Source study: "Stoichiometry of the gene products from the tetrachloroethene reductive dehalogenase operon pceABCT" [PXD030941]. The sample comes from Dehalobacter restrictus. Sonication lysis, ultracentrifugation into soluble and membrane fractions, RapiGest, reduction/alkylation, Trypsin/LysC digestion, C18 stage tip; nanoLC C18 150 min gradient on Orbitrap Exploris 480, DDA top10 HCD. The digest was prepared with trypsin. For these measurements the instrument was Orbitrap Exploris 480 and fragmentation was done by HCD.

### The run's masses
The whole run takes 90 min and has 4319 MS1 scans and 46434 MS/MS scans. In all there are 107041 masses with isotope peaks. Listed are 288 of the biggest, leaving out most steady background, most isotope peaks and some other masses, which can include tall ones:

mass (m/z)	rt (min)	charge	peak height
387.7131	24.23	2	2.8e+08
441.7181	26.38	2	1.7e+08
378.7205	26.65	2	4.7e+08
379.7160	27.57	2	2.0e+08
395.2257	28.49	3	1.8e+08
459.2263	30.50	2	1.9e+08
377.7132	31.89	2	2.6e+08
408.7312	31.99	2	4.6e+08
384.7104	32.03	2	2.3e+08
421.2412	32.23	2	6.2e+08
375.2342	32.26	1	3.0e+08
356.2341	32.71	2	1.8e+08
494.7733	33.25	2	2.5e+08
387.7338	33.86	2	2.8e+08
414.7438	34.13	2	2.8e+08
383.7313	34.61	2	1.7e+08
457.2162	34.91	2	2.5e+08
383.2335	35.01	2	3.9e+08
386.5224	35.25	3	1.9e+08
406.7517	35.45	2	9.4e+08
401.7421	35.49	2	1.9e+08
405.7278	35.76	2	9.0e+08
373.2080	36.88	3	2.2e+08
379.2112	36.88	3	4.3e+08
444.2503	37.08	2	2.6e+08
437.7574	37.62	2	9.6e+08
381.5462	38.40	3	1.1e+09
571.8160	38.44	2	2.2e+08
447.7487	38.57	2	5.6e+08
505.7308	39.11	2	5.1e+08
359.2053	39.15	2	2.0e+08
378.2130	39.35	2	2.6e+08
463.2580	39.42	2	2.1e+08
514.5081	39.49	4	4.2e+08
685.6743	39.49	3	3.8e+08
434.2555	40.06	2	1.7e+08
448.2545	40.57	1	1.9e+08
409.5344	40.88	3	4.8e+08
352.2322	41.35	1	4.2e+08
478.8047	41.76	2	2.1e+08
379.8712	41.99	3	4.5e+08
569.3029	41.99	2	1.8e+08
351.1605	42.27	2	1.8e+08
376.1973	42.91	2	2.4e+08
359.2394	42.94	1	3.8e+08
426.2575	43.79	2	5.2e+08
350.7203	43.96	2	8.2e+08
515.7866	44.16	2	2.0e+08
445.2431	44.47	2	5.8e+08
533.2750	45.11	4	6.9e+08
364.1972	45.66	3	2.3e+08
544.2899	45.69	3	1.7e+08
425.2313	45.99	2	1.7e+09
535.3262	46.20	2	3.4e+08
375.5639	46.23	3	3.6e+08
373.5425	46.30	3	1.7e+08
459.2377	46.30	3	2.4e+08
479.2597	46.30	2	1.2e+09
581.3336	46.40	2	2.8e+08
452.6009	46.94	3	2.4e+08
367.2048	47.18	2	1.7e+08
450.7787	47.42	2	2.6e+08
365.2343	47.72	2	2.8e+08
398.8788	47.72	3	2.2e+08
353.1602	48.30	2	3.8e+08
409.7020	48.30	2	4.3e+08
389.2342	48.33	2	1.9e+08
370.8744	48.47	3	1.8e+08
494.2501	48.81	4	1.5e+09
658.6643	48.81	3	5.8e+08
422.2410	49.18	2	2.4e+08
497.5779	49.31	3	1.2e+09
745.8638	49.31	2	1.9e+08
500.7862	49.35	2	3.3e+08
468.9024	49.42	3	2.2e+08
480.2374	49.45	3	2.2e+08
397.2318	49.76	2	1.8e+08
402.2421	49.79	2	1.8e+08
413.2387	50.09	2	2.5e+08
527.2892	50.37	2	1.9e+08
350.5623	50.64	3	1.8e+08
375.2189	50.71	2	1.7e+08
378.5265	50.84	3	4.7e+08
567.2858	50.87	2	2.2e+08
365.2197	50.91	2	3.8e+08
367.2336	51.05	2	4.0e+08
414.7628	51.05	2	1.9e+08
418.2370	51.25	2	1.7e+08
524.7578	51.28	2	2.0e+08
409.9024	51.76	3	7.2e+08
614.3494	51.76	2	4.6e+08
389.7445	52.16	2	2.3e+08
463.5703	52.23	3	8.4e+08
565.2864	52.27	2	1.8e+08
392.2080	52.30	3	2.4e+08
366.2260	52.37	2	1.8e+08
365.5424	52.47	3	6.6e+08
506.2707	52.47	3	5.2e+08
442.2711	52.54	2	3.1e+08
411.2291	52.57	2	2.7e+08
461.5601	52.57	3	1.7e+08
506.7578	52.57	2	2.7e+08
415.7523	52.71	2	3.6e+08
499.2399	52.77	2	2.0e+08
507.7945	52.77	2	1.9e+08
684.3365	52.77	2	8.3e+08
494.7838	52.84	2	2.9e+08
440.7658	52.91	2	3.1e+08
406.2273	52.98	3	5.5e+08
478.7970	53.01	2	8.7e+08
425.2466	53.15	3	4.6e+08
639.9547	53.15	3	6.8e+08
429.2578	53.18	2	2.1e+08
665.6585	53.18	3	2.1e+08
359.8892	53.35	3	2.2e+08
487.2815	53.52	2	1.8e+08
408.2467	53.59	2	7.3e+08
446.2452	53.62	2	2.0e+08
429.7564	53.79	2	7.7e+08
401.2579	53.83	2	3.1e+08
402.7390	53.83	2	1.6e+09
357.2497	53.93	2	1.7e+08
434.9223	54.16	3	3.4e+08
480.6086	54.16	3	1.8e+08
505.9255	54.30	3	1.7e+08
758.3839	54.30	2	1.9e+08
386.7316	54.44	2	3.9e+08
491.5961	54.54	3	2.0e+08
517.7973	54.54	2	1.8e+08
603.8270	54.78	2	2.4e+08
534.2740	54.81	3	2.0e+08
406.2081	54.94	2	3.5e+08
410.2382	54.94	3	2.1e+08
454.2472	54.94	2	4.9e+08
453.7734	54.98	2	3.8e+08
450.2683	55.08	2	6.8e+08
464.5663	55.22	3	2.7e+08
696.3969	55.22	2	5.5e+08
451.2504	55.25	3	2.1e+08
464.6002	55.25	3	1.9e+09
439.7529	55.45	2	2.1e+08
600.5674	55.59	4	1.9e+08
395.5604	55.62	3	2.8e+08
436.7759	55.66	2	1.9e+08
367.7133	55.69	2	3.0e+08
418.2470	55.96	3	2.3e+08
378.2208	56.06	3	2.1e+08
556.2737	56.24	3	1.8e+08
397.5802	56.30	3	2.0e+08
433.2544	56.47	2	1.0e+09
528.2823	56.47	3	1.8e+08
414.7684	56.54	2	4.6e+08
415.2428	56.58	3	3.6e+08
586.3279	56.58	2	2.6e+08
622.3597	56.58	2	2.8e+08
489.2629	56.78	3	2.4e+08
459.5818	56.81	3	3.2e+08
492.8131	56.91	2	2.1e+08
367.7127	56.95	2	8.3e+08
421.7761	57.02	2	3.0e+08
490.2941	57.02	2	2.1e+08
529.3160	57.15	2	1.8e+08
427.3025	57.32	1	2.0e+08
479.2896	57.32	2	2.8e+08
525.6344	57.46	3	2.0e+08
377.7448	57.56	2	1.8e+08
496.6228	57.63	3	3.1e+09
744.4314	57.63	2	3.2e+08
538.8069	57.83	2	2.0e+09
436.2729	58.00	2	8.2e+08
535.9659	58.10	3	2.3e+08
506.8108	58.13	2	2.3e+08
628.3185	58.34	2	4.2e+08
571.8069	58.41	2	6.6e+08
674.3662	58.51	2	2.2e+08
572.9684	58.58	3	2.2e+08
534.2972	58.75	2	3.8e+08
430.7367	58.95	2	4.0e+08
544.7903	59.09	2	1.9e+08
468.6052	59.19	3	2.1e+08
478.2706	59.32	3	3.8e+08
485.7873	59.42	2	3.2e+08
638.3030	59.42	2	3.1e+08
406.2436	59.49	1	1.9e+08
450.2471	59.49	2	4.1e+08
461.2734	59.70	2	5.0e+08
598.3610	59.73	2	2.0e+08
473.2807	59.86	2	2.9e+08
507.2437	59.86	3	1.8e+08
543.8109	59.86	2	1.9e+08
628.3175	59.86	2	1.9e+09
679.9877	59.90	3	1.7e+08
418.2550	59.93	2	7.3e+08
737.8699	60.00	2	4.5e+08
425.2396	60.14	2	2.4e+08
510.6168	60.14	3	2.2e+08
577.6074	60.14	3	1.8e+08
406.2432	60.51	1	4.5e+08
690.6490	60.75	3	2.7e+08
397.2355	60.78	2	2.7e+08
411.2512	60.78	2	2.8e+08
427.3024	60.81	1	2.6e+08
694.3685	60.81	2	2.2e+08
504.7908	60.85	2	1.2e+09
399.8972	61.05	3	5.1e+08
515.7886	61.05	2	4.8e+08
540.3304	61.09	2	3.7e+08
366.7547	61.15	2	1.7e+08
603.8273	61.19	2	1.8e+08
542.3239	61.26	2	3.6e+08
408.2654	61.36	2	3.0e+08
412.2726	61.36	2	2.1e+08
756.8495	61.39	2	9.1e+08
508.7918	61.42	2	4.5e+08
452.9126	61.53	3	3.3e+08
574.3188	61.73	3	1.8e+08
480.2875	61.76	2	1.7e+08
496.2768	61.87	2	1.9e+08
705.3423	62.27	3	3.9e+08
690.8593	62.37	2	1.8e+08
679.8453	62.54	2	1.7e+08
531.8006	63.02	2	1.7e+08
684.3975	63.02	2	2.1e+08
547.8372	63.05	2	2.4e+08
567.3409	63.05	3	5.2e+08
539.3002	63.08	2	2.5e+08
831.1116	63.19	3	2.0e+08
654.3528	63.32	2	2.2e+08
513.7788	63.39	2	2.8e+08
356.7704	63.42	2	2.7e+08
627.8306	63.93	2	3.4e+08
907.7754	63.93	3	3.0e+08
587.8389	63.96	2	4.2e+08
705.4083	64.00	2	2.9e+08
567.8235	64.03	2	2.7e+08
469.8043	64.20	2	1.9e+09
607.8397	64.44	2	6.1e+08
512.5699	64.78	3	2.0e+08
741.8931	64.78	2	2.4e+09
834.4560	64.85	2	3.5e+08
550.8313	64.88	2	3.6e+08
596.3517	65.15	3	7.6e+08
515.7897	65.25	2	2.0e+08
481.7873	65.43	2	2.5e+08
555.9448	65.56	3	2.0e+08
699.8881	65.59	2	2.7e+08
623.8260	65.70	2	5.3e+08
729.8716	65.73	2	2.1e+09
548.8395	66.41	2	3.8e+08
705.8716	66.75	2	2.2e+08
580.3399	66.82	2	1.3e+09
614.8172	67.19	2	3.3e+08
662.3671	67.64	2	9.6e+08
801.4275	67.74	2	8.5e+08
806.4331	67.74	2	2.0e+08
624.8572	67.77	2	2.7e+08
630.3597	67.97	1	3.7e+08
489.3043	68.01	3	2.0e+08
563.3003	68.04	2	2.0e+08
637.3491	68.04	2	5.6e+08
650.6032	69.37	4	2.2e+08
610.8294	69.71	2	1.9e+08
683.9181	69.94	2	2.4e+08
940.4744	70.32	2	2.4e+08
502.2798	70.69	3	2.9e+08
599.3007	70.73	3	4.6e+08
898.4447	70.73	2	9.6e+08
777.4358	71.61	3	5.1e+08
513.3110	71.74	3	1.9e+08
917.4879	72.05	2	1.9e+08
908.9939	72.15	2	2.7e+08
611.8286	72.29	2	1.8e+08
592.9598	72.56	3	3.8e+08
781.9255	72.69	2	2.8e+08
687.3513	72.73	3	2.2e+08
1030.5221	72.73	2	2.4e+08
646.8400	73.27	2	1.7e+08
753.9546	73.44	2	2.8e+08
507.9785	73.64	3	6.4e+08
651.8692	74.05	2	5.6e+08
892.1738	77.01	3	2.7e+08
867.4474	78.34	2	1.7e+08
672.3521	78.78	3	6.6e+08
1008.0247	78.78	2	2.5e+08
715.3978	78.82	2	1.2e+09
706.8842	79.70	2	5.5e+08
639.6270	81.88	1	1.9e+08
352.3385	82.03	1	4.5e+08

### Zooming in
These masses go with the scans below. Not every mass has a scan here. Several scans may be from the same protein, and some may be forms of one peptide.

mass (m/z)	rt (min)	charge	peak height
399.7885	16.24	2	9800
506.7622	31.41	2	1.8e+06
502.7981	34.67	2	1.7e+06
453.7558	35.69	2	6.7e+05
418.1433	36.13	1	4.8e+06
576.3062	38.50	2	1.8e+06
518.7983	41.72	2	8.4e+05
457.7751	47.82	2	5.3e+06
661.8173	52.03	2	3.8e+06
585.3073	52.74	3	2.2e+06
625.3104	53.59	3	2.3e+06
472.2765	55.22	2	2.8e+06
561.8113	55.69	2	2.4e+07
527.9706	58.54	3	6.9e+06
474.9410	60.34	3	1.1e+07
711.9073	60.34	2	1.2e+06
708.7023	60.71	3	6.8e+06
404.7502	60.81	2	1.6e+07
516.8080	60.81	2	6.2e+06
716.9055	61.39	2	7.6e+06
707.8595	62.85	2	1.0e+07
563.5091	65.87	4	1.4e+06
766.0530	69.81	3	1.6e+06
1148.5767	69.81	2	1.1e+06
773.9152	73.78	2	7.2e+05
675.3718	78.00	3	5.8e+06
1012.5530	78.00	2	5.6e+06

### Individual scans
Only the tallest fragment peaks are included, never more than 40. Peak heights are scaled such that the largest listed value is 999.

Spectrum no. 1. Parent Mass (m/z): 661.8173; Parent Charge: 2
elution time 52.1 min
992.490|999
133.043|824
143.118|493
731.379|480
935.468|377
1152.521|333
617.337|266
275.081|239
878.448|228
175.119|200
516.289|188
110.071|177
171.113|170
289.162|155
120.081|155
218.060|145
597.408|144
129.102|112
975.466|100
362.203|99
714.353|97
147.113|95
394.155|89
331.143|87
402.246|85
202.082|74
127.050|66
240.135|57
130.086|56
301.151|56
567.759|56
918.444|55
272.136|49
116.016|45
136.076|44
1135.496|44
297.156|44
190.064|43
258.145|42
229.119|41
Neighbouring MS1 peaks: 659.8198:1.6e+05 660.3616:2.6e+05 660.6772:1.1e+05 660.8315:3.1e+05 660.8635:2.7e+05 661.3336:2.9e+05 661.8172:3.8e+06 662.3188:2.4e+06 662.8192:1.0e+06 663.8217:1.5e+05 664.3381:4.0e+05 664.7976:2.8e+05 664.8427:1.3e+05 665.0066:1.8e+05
What each peak is:
175.119	y1
289.162	y2
402.246	y3
516.289	y4
617.337	y5
731.379	y6
878.448	y7
935.468	y8
992.490	y9
1152.521	y10
171.113	b2
331.143	b3
272.136	y2-17
714.353	y6-17
918.444	y8-17
975.466	y9-17
1135.496	y10-17
567.759	y10-18(2+)
143.118	a2
190.064	int(C[+57.0215]G-28)
218.060	int(C[+57.0215]G)
275.081	int(C[+57.0215]GG)
120.081	imm. F
133.043	imm. C(cam)
Peptide: GLC[+57.0215]GGFNTNLNR
Reliability: 0.99

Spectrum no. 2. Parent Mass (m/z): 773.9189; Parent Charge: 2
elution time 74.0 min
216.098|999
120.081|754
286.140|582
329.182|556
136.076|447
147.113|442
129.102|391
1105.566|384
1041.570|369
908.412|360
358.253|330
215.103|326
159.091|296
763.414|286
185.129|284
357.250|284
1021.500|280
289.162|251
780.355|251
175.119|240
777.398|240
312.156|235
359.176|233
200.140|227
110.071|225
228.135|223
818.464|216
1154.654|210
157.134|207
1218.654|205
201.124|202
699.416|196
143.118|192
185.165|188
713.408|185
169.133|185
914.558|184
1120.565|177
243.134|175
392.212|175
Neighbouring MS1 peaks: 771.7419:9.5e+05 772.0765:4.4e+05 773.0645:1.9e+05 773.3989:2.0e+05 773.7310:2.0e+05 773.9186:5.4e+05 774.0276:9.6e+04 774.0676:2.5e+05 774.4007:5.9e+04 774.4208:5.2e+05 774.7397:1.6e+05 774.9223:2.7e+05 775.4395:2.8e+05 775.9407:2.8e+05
What each peak is:
175.119	y1
289.162	y3
763.414	y7
1105.566	y10
1218.654	y11
216.098	b2
329.182	b3
699.416	y7-64
1041.570	y10-64
1154.654	y11-64
312.156	b3-17
228.135	int(LGG)
Peptide: SQLLDQVTM[+15.9949]LLGGR
Reliability: 0.90

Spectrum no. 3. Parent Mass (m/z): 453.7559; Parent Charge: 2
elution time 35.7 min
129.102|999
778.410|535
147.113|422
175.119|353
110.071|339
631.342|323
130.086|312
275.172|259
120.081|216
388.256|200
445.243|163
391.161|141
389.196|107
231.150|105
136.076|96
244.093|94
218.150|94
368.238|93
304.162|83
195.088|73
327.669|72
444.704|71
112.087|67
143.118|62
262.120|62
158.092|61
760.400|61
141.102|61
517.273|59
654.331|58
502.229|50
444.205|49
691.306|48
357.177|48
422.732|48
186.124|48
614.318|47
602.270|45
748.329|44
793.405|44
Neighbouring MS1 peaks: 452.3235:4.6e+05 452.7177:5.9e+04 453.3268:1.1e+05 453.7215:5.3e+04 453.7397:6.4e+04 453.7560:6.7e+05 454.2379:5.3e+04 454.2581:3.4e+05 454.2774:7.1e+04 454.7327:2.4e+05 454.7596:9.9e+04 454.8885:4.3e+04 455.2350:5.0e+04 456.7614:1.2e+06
What each peak is:
147.113	y1
218.150	y2
275.172	y3
388.256	y4
631.342	y6
778.410	y7
760.400	b7
129.102	y1-18
130.086	y1-17
502.229	b4-17
445.243	p-17(2+)
244.093	int(NE)
262.120	int(FN)
357.177	int(NEI)
391.161	int(FNE)
120.081	imm. F
Peptide: KFNEIGAK
Reliability: 0.60
Other candidates: KFNELGAK, probability 0.35

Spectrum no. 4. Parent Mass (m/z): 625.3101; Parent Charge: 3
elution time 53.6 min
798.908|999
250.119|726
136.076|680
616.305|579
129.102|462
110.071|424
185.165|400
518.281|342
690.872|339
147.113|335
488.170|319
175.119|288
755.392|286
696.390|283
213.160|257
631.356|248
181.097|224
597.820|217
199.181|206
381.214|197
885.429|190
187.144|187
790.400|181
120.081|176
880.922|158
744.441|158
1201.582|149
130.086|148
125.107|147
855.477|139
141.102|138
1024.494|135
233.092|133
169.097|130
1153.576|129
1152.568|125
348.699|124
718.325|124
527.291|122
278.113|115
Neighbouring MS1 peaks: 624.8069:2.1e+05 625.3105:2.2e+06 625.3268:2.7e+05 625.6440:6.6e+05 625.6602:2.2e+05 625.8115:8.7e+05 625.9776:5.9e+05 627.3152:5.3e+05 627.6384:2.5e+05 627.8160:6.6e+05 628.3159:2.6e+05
What each peak is:
175.119	y1
696.390	y5
348.699	y5(2+)
597.820	y10(2+)
690.872	y12(2+)
755.392	y13(2+)
798.908	y14(2+)
278.113	b2
790.400	y14-17(2+)
250.119	a2
110.071	imm. H
136.076	imm. Y
Peptide: NYSESVAQAIDHEVRR
Reliability: 0.90

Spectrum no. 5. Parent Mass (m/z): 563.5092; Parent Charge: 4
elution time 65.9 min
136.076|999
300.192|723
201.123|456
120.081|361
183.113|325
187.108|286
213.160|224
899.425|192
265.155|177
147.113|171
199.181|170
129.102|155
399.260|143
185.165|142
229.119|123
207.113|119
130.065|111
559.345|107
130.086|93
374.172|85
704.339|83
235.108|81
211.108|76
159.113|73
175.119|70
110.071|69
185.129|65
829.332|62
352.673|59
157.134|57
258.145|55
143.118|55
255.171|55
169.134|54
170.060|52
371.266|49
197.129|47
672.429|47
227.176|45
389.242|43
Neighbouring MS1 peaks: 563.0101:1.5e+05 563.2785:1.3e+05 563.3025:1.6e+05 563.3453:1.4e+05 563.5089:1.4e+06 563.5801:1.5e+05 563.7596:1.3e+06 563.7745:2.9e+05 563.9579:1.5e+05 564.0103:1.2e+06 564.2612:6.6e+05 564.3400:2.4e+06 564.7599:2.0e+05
What each peak is: no ion series assigned
Peptide: unidentified

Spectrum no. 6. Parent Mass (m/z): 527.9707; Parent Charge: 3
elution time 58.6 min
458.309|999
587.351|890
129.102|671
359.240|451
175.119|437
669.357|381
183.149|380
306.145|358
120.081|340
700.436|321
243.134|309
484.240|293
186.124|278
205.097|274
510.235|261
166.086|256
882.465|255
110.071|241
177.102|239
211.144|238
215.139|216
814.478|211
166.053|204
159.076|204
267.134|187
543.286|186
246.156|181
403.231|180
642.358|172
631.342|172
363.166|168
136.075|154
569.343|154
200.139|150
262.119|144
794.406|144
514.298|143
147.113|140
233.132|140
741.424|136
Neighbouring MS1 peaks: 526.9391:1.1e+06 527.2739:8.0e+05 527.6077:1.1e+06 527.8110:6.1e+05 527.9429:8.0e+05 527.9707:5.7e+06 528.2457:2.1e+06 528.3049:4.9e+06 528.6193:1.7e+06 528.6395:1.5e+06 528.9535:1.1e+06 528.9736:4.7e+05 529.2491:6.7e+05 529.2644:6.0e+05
What each peak is:
175.119	y1
246.156	y2
359.240	y3
458.309	y4
587.351	y5
700.436	y6
814.478	y7
186.124	b2
669.357	b7
882.465	b9
569.343	y5-18
159.076	int(AS)
183.149	int(PL-28)
211.144	int(PL)
215.139	int(LE-28)
243.134	int(LE)
484.240	int(PLASD)
Peptide: GKPLASDVNLEVLAR
Reliability: 0.99

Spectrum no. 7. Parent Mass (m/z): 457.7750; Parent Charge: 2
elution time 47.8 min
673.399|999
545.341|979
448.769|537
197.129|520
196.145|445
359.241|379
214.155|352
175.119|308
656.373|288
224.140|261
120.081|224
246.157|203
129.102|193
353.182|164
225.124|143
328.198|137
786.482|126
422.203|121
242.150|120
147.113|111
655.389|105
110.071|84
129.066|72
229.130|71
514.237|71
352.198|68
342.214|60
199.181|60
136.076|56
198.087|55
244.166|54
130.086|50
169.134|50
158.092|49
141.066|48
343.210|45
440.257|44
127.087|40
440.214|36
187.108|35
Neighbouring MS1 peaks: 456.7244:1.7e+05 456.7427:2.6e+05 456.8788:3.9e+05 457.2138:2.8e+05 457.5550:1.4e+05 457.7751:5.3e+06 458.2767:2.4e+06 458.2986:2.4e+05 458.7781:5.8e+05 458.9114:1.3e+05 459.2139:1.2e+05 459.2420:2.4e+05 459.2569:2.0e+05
What each peak is:
175.119	y1
246.157	y2
359.241	y3
545.341	y5
673.399	y6
786.482	y7
242.150	b2
158.092	y1-17
229.130	y2-17
655.389	y6-18
656.373	y6-17
328.198	y6-18(2+)
224.140	b2-18
225.124	b2-17
352.198	b3-18
353.182	b3-17
440.214	b4-17
214.155	a2
342.214	a3
448.769	p-18(2+)
187.108	int(SV)
Peptide: QLQSVLAR
Reliability: 0.95

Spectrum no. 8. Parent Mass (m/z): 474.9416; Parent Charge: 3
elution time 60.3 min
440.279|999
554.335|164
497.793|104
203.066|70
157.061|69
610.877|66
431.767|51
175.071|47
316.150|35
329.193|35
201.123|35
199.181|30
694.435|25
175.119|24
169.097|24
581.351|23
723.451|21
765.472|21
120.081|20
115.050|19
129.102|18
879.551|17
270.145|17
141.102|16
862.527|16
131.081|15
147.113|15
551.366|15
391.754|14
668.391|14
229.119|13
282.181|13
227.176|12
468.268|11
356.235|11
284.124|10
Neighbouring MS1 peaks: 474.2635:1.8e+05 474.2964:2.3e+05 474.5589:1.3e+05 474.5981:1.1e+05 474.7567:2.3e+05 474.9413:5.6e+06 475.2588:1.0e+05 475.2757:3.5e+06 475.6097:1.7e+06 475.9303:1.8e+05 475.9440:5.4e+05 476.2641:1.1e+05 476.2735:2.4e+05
What each peak is:
175.119	y1
329.193	y3
356.235	y6(2+)
391.754	y7(2+)
879.551	y8
440.279	y8(2+)
497.793	y9(2+)
554.335	y10(2+)
610.877	y11(2+)
668.391	y12(2+)
203.066	b2
316.150	b3
468.268	y4-17
581.351	y5-17
694.435	y6-17
765.472	y7-17
862.527	y8-17
431.767	y8-17(2+)
175.071	a2
141.102	int(PA-28)
169.097	int(PA)
199.181	int(IL-28)
201.123	int(DI-28)
227.176	int(IL)
229.119	int(DI)
282.181	int(PAL)
284.124	int(DPA)
551.366	int(PALLR)
Peptide: SDILDPALLRPGR
Reliability: 0.99

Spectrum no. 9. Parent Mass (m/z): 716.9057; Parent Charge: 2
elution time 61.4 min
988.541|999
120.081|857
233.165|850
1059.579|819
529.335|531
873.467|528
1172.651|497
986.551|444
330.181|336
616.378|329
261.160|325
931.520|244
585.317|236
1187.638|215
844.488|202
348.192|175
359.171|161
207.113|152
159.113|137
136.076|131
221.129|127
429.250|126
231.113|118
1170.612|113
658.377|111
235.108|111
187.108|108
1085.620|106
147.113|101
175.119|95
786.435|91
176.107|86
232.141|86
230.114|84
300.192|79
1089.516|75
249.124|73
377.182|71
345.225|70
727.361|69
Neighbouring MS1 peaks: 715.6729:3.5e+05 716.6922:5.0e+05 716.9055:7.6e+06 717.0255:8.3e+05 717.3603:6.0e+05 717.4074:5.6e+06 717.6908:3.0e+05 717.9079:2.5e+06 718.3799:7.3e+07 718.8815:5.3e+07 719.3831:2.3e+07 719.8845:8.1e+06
What each peak is:
147.113	y1
529.335	y5
658.377	y6
786.435	y7
873.467	y8
986.551	y9
1085.620	y10
1172.651	y11
261.160	b2
348.192	b3
330.181	b3-18
429.250	b4-18
233.165	a2
159.113	int(SV-28)
187.108	int(SV)
300.192	int(ISV)
120.081	imm. F
Peptide: FISVLSQEPTAIK
Reliability: 0.99

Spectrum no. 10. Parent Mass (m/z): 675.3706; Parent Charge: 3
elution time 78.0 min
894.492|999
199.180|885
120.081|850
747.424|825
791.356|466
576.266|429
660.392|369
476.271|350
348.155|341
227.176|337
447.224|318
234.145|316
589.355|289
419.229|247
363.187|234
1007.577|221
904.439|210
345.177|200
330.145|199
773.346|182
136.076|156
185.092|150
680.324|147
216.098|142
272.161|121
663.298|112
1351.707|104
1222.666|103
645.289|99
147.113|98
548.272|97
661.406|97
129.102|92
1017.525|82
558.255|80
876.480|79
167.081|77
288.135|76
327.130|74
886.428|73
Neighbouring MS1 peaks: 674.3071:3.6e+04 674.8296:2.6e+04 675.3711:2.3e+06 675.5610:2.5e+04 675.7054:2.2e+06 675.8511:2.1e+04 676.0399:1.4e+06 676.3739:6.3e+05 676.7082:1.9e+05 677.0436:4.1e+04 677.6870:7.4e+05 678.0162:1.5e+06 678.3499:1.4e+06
What each peak is:
147.113	y1
234.145	y2
363.187	y3
476.271	y4
589.355	y5
660.392	y6
747.424	y7
894.492	y8
1007.577	y9
1222.666	y11
1351.707	y12
227.176	b2
1017.525	b9
129.102	y1-18
345.177	y3-18
876.480	y8-18
199.180	a2
167.081	int(PS-18)
185.092	int(PS)
216.098	int(SQ)
272.161	int(SAL)
330.145	int(PSY-18)
348.155	int(PSY)
419.229	int(IFSA)
447.224	int(PSYV)
576.266	int(PSYVE)
663.298	int(PSYVES)
120.081	imm. F
136.076	imm. Y
Peptide: LLPSYVESQIFSALLESK
Reliability: 0.99

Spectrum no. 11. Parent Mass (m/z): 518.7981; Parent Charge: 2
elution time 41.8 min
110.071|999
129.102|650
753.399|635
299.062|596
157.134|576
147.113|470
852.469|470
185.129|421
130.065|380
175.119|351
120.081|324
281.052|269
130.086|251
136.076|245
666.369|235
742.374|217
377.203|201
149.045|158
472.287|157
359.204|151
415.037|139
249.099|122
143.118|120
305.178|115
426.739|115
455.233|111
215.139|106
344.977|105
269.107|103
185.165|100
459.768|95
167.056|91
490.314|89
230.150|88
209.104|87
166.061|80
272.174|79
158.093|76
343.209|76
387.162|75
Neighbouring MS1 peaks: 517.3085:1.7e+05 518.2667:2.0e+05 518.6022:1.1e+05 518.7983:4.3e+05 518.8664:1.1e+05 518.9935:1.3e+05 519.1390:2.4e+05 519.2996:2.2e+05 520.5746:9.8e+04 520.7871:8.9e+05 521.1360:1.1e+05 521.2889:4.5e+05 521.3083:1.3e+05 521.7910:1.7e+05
What each peak is:
175.119	y1
272.174	y2
359.204	y3
472.287	y4
305.178	y5(2+)
666.369	y6
753.399	y7
377.203	y7(2+)
852.469	y8
426.739	y8(2+)
185.129	b2
158.093	y1-17
157.134	a2
110.071	imm. H
Peptide: AIVSGHLSPR
Reliability: 0.99

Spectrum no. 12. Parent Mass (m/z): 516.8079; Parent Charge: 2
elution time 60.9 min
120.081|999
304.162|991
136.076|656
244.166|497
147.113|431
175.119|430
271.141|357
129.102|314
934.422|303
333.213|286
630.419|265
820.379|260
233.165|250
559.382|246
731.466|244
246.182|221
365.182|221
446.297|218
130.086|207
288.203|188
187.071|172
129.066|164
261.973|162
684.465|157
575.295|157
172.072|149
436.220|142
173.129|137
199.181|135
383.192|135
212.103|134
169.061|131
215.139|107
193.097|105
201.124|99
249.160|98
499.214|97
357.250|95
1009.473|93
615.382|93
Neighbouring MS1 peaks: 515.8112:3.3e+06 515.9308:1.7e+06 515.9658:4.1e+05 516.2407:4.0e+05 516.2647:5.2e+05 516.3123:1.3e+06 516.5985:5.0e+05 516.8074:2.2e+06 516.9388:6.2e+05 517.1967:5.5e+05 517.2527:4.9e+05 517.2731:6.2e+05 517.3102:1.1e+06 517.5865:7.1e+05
What each peak is:
147.113	y1
244.166	y2
357.250	y3
684.465	y6
129.066	b2
129.102	y1-18
130.086	y1-17
136.076	imm. Y
Peptide: AGGYTLLLPK
Reliability: 0.99
Looks chimeric with: EGLTAIISVK (2+), giving b2 187.071, y2 246.182, y3 333.213, y4 446.297, y5 559.382, y6 630.419, y7 731.466

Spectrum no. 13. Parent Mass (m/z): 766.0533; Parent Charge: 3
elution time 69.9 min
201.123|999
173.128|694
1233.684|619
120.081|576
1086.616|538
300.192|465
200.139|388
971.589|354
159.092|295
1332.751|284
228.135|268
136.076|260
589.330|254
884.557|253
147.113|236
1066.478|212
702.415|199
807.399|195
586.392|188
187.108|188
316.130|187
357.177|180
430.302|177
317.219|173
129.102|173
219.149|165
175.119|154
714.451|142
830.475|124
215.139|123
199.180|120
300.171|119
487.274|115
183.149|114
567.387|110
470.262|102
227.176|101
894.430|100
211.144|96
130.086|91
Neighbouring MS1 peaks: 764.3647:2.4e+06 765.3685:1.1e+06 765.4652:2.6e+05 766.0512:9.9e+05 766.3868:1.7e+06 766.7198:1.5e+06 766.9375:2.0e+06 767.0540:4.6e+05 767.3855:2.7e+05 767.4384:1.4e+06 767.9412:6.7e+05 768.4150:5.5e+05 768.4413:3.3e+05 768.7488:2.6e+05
What each peak is:
147.113	y1
807.399	y7
894.430	y8
1066.478	y10
228.135	b2
357.177	b3
470.262	b4
129.102	y1-18
130.086	y1-17
201.123	y2-17
200.139	a2
120.081	imm. F
136.076	imm. Y
Peptide: NIEIITQFTGLGDSPNYSQAK
Reliability: 0.90
Looks chimeric with: TVVFDSGLQGVIGLK (2+), giving b3 300.192, y3 317.219, y4 430.302, y6 586.392, y7 714.451, y9 884.557, y10 971.589, y11 1086.616, y12 1233.684, y13 1332.751

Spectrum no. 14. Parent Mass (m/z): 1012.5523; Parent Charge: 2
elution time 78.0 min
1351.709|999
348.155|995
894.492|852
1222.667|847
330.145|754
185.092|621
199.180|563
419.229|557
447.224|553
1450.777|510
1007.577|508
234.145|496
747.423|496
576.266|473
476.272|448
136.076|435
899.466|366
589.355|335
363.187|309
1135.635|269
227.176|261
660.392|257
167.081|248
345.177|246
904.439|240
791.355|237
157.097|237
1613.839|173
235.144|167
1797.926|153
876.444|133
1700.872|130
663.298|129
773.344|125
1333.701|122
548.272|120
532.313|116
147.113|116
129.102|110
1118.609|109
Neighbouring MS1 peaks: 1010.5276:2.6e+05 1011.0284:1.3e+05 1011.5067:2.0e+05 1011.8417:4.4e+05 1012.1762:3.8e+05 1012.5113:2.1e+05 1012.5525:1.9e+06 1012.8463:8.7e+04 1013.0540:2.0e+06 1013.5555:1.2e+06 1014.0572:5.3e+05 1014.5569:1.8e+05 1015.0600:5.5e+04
The same neutral mass as scan 10, in a different charge state and at about the same time. Recurring here: that scan's y4, y5, y6, y7, y8, y9, y11 and y12.
What each peak is:
147.113	y1
234.145	y2
363.187	y3
476.272	y4
589.355	y5
660.392	y6
747.423	y7
894.492	y8
1007.577	y9
1135.635	y10
1222.667	y11
1351.709	y12
1450.777	y13
1613.839	y14
1700.872	y15
1797.926	y16
899.466	y16(2+)
227.176	b2
129.102	y1-18
345.177	y3-18
1118.609	y10-17
1333.701	y12-18
199.180	a2
157.097	int(PS-28)
167.081	int(PS-18)
185.092	int(PS)
330.145	int(PSY-18)
348.155	int(PSY)
419.229	int(IFSA)
447.224	int(PSYV)
576.266	int(PSYVE)
663.298	int(PSYVES)
136.076	imm. Y
Peptide: LLPSYVESQIFSALLESK
Reliability: 0.99

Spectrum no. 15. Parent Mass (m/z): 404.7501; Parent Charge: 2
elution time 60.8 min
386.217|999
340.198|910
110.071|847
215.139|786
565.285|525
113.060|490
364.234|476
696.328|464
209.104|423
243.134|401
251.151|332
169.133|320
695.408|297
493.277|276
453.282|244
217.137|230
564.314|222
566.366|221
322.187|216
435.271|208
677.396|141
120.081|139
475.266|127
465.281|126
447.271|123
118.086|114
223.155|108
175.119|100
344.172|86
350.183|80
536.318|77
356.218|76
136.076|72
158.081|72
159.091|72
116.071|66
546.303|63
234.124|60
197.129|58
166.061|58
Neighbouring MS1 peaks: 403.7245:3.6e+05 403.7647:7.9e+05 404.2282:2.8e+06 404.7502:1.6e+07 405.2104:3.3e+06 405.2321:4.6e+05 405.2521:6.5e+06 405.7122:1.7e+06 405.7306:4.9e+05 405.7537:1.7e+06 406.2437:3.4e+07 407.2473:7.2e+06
What each peak is:
340.198	y3
453.282	y4
566.366	y5
695.408	y6
243.134	b2
356.218	b3
677.396	b6
322.187	y3-18
435.271	y4-18
215.139	a2
364.234	int(ILH)
493.277	int(EILH)
110.071	imm. H
Peptide: IEILHAI
Reliability: 0.95

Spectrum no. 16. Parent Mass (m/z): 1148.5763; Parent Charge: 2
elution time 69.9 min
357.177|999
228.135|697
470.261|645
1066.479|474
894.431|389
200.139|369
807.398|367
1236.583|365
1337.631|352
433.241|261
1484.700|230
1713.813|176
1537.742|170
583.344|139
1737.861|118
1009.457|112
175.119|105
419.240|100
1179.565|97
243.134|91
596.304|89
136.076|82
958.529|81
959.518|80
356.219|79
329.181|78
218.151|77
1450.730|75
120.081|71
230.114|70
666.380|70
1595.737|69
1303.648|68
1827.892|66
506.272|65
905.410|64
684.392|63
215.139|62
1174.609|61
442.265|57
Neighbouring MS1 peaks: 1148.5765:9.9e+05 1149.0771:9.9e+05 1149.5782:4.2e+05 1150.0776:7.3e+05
The same neutral mass as scan 13, at another charge and at about the same time. Shared peaks include scan 13's b2, b3, b4, y7, y8 and y10.
What each peak is:
218.151	y2
433.241	y4
596.304	y5
807.398	y7
894.431	y8
1009.457	y9
1066.479	y10
1179.565	y11
1236.583	y12
1337.631	y13
1484.700	y14
1713.813	y16
228.135	b2
357.177	b3
470.261	b4
583.344	b5
684.392	b6
959.518	b8
1595.737	y15-17
666.380	b6-18
200.139	a2
329.181	a3
442.265	a4
215.139	int(IT)
230.114	int(TQ)
243.134	int(IE)
356.219	int(IEI)
120.081	imm. F
136.076	imm. Y
Peptide: NIEIITQFTGLGDSPNYSQAK
Reliability: 0.99

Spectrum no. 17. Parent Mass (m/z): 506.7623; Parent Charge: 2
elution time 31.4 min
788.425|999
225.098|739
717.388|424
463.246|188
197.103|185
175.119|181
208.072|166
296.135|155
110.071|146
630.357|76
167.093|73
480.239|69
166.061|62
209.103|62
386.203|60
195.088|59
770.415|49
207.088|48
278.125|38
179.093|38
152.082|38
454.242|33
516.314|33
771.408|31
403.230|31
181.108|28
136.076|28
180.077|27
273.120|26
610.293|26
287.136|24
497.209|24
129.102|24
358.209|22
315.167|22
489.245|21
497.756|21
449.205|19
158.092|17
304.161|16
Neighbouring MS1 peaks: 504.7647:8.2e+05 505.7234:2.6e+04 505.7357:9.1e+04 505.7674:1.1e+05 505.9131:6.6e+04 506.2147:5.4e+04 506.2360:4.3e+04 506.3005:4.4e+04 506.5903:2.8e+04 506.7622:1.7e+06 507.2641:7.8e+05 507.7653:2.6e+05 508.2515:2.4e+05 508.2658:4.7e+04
What each peak is:
175.119	y1
304.161	y2
403.230	y3
516.314	y4
630.357	y5
717.388	y6
788.425	y7
463.246	y8(2+)
225.098	b2
296.135	b3
497.209	b5
610.293	b6
158.092	y1-17
287.136	y2-17
386.203	y3-17
770.415	y7-18
454.242	y8-18(2+)
207.088	b2-18
278.125	b3-18
197.103	a2
497.756	p-18(2+)
181.108	int(HA-28)
209.103	int(HA)
273.120	int(ASN)
315.167	int(SNI)
110.071	imm. H
Peptide: SHASNIVER
Reliability: 0.99

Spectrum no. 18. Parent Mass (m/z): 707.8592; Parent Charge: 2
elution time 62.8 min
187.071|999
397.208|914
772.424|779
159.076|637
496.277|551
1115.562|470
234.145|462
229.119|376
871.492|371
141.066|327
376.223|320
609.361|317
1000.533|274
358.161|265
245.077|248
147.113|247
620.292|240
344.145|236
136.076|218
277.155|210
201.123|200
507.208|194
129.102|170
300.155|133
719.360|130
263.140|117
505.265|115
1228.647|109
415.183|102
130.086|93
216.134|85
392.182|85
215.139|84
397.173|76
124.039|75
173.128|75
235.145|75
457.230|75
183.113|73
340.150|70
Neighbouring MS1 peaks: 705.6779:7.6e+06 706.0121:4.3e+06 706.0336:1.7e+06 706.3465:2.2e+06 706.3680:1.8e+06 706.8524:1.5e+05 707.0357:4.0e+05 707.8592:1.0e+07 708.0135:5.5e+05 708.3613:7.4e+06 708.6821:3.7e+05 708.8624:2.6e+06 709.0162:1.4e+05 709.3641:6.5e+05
What each peak is:
147.113	y1
234.145	y2
397.208	y3
496.277	y4
609.361	y5
772.424	y6
871.492	y7
1000.533	y8
1115.562	y9
1228.647	y10
187.071	b2
300.155	b3
415.183	b4
129.102	y1-18
130.086	y1-17
216.134	y2-18
397.173	b4-18
159.076	a2
201.123	int(LD-28)
229.119	int(LD)
235.145	int(VY-28)
245.077	int(DE)
263.140	int(VY)
277.155	int(YL)
340.150	int(ELD-18)
344.145	int(DEV)
358.161	int(ELD)
376.223	int(VYL)
392.182	int(EVY)
457.230	int(LDEV)
505.265	int(EVYL)
507.208	int(DEVY)
136.076	imm. Y
Peptide: GELDEVYLVYSK
Reliability: 0.99

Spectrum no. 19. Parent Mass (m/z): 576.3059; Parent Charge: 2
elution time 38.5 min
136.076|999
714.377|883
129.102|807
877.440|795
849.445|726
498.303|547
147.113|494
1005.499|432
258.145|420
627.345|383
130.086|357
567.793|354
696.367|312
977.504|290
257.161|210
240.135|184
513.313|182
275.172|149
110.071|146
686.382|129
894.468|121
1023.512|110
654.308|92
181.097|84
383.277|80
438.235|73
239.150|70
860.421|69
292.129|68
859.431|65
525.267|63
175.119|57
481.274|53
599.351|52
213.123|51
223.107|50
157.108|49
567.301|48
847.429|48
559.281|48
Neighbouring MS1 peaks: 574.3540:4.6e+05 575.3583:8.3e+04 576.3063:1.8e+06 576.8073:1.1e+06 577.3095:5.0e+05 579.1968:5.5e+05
What each peak is:
147.113	y1
275.172	y2
438.235	y3
525.267	y4
654.308	y5
383.277	b3
498.303	b4
627.345	b5
714.377	b6
877.440	b7
1005.499	b8
129.102	y1-18
130.086	y1-17
257.161	y2-18
258.145	y2-17
481.274	b4-17
696.367	b6-18
859.431	b7-18
860.421	b7-17
599.351	a5
686.382	a6
849.445	a7
977.504	a8
567.301	p-18(2+)
567.793	p-17(2+)
292.129	int(YQ)
136.076	imm. Y
Peptide: RIIDESYQK
Reliability: 0.99

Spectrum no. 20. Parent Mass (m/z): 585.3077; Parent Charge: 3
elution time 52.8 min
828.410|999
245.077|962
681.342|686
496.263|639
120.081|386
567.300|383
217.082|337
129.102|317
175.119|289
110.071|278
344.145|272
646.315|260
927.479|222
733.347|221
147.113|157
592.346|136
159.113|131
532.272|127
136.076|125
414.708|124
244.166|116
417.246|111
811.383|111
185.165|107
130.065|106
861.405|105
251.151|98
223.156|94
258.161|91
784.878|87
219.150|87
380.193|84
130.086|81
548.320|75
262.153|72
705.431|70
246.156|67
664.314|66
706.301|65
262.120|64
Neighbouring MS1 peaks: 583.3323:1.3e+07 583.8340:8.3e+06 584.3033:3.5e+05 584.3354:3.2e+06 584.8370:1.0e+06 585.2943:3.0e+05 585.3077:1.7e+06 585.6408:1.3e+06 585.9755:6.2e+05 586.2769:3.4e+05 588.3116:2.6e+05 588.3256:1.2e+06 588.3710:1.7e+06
What each peak is:
175.119	y1
417.246	y3
532.272	y4
646.315	y5
733.347	y6
861.405	y8
592.346	b5
705.431	b6
185.165	a2
110.071	imm. H
Peptide: LVLHEISTGASNDLER
Reliability: 0.99

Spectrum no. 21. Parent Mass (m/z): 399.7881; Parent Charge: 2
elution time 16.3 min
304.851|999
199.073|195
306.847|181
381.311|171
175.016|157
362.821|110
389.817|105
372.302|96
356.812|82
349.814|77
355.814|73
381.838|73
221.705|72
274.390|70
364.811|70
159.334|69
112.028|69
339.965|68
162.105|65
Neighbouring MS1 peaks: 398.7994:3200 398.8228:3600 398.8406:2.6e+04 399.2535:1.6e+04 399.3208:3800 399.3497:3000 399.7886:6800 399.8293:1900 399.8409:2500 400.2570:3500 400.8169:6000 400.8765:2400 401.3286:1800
What each peak is: no ion series assigned
Peptide: unassigned

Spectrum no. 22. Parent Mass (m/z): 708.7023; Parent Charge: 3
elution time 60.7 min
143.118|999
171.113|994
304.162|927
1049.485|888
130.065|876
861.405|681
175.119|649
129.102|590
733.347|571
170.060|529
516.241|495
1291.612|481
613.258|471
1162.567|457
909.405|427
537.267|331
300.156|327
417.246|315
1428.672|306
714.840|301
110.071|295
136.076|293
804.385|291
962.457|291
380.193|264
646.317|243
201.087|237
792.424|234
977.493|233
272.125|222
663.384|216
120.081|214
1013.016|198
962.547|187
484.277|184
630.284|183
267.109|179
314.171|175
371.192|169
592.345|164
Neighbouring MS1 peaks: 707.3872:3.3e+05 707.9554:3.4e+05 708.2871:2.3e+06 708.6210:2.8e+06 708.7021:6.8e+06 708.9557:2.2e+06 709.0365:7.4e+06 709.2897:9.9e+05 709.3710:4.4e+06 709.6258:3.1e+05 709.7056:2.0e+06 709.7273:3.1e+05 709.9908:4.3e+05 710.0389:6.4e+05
Against scan 20, this peptide measures about 370.18 Da heavier. Shared peaks include scan 20's y1, y3, y5, y6 and y8.
What each peak is:
175.119	y1
304.162	y2
417.246	y3
646.317	y5
733.347	y6
804.385	y7
861.405	y8
962.457	y9
1049.485	y10
1162.567	y11
1291.612	y12
1428.672	y13
714.840	y13(2+)
977.493	y18(2+)
1013.016	y19(2+)
171.113	b2
300.156	b3
371.192	b4
484.277	b5
516.241	y10-18(2+)
143.118	a2
201.087	int(AE)
267.109	int(HE)
272.125	int(AEA)
314.171	int(EAL)
380.193	int(LHE)
110.071	imm. H
Peptide: VAEALVLHEISTGASNDLER
Reliability: 0.99

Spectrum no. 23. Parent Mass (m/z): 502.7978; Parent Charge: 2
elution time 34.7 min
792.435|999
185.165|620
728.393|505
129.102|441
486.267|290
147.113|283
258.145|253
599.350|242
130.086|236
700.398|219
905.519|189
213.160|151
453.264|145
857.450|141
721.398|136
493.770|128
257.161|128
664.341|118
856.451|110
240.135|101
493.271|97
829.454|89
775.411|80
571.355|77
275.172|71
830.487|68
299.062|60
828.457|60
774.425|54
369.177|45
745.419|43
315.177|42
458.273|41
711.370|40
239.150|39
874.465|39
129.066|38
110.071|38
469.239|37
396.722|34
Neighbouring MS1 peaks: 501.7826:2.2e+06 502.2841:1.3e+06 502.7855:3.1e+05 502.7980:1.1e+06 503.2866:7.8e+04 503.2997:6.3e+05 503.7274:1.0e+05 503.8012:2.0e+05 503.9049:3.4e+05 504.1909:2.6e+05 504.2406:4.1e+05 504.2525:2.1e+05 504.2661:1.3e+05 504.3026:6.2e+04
What each peak is:
147.113	y1
721.398	y6
792.435	y7
396.722	y7(2+)
905.519	y8
453.264	y8(2+)
213.160	b2
129.102	y1-18
130.086	y1-17
774.425	y7-18
775.411	y7-17
185.165	a2
315.177	int(ASR)
Peptide: VIASRPYAK
Reliability: 0.99

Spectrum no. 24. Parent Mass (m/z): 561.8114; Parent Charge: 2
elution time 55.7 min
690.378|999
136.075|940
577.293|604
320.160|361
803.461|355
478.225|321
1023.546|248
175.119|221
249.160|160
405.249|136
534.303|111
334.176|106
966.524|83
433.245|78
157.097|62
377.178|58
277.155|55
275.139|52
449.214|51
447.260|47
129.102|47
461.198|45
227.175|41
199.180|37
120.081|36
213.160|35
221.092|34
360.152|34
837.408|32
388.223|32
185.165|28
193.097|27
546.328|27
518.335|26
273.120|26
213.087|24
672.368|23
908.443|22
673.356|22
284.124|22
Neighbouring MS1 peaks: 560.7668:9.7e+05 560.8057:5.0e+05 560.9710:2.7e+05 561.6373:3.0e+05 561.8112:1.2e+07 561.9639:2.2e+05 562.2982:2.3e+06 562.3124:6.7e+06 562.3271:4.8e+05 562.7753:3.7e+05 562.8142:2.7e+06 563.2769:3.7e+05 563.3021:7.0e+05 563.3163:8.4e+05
What each peak is:
175.119	y1
377.178	y3
478.225	y4
577.293	y5
690.378	y6
803.461	y7
966.524	y8
1023.546	y9
157.097	b2
320.160	b3
433.245	b4
546.328	b5
273.120	y2-17
360.152	y3-17
461.198	y4-17
672.368	y6-18
673.356	y6-17
129.102	a2
405.249	a4
518.335	a5
185.165	int(LV-28)
193.097	int(GY-28)
199.180	int(IL-28)
213.160	int(LV)
221.092	int(GY)
227.175	int(IL)
249.160	int(YI-28)
277.155	int(YI)
334.176	int(GYI)
447.260	int(GYIL)
136.075	imm. Y
Peptide: VGYILVTSDR
Reliability: 0.99

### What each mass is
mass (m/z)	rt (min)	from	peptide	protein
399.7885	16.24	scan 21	no label	-
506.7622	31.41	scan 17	SHASNIVER	-
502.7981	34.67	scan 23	VIASRPYAK	atpG
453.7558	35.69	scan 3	KFNEIGAK (I or L uncertain)	hflB
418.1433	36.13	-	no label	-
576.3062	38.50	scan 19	RIIDESYQK	hflB
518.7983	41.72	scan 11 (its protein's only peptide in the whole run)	AIVSGHLSPR	GntR family transcriptional regulator (A0A857DHN6) (rests on one peptide)
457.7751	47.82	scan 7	QLQSVLAR	atpG
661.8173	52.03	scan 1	GLC[+57.0215]GGFNTNLNR	atpG
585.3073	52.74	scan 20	LVLHEISTGASNDLER	hflB
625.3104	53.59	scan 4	NYSESVAQAIDHEVRR	hflB
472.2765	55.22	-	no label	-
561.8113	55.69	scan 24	VGYILVTSDR	atpG
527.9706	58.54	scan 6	GKPLASDVNLEVLAR	hflB
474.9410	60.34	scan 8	SDILDPALLRPGR	hflB
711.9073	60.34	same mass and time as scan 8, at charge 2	SDILDPALLRPGR	hflB
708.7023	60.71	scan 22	VAEALVLHEISTGASNDLER	hflB
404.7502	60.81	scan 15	IEILHAI	hflB
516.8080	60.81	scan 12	AGGYTLLLPK	hflB
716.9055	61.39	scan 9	FISVLSQEPTAIK	atpG
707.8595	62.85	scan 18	GELDEVYLVYSK	atpG
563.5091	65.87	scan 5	no label	-
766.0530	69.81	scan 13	NIEIITQFTGLGDSPNYSQAK	atpG
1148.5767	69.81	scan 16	NIEIITQFTGLGDSPNYSQAK	atpG
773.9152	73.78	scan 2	SQLLDQVTM[+15.9949]LLGGR	hflB
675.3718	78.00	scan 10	LLPSYVESQIFSALLESK	atpG
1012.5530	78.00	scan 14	LLPSYVESQIFSALLESK	atpG

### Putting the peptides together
- Scans 1, 7, 9, 10, 13, 14, 16, 18, 23 and 24: 8 peptides of ATP synthase gamma chain (atpG, A0A857DMZ6). These scans cover residues 39-55, 76-97, 128-148, 161-185 and 213-230 of its 282 residues.
- Scans 2, 3, 4, 6, 8, 12, 15, 19, 20 and 22: 10 peptides of ATP-dependent zinc metalloprotease FtsH (hflB, A0A857DDS4). These scans cover residues 180-187, 304-316, 341-355, 446-455, 464-497, 538-561 and 570-576 of its 630 residues.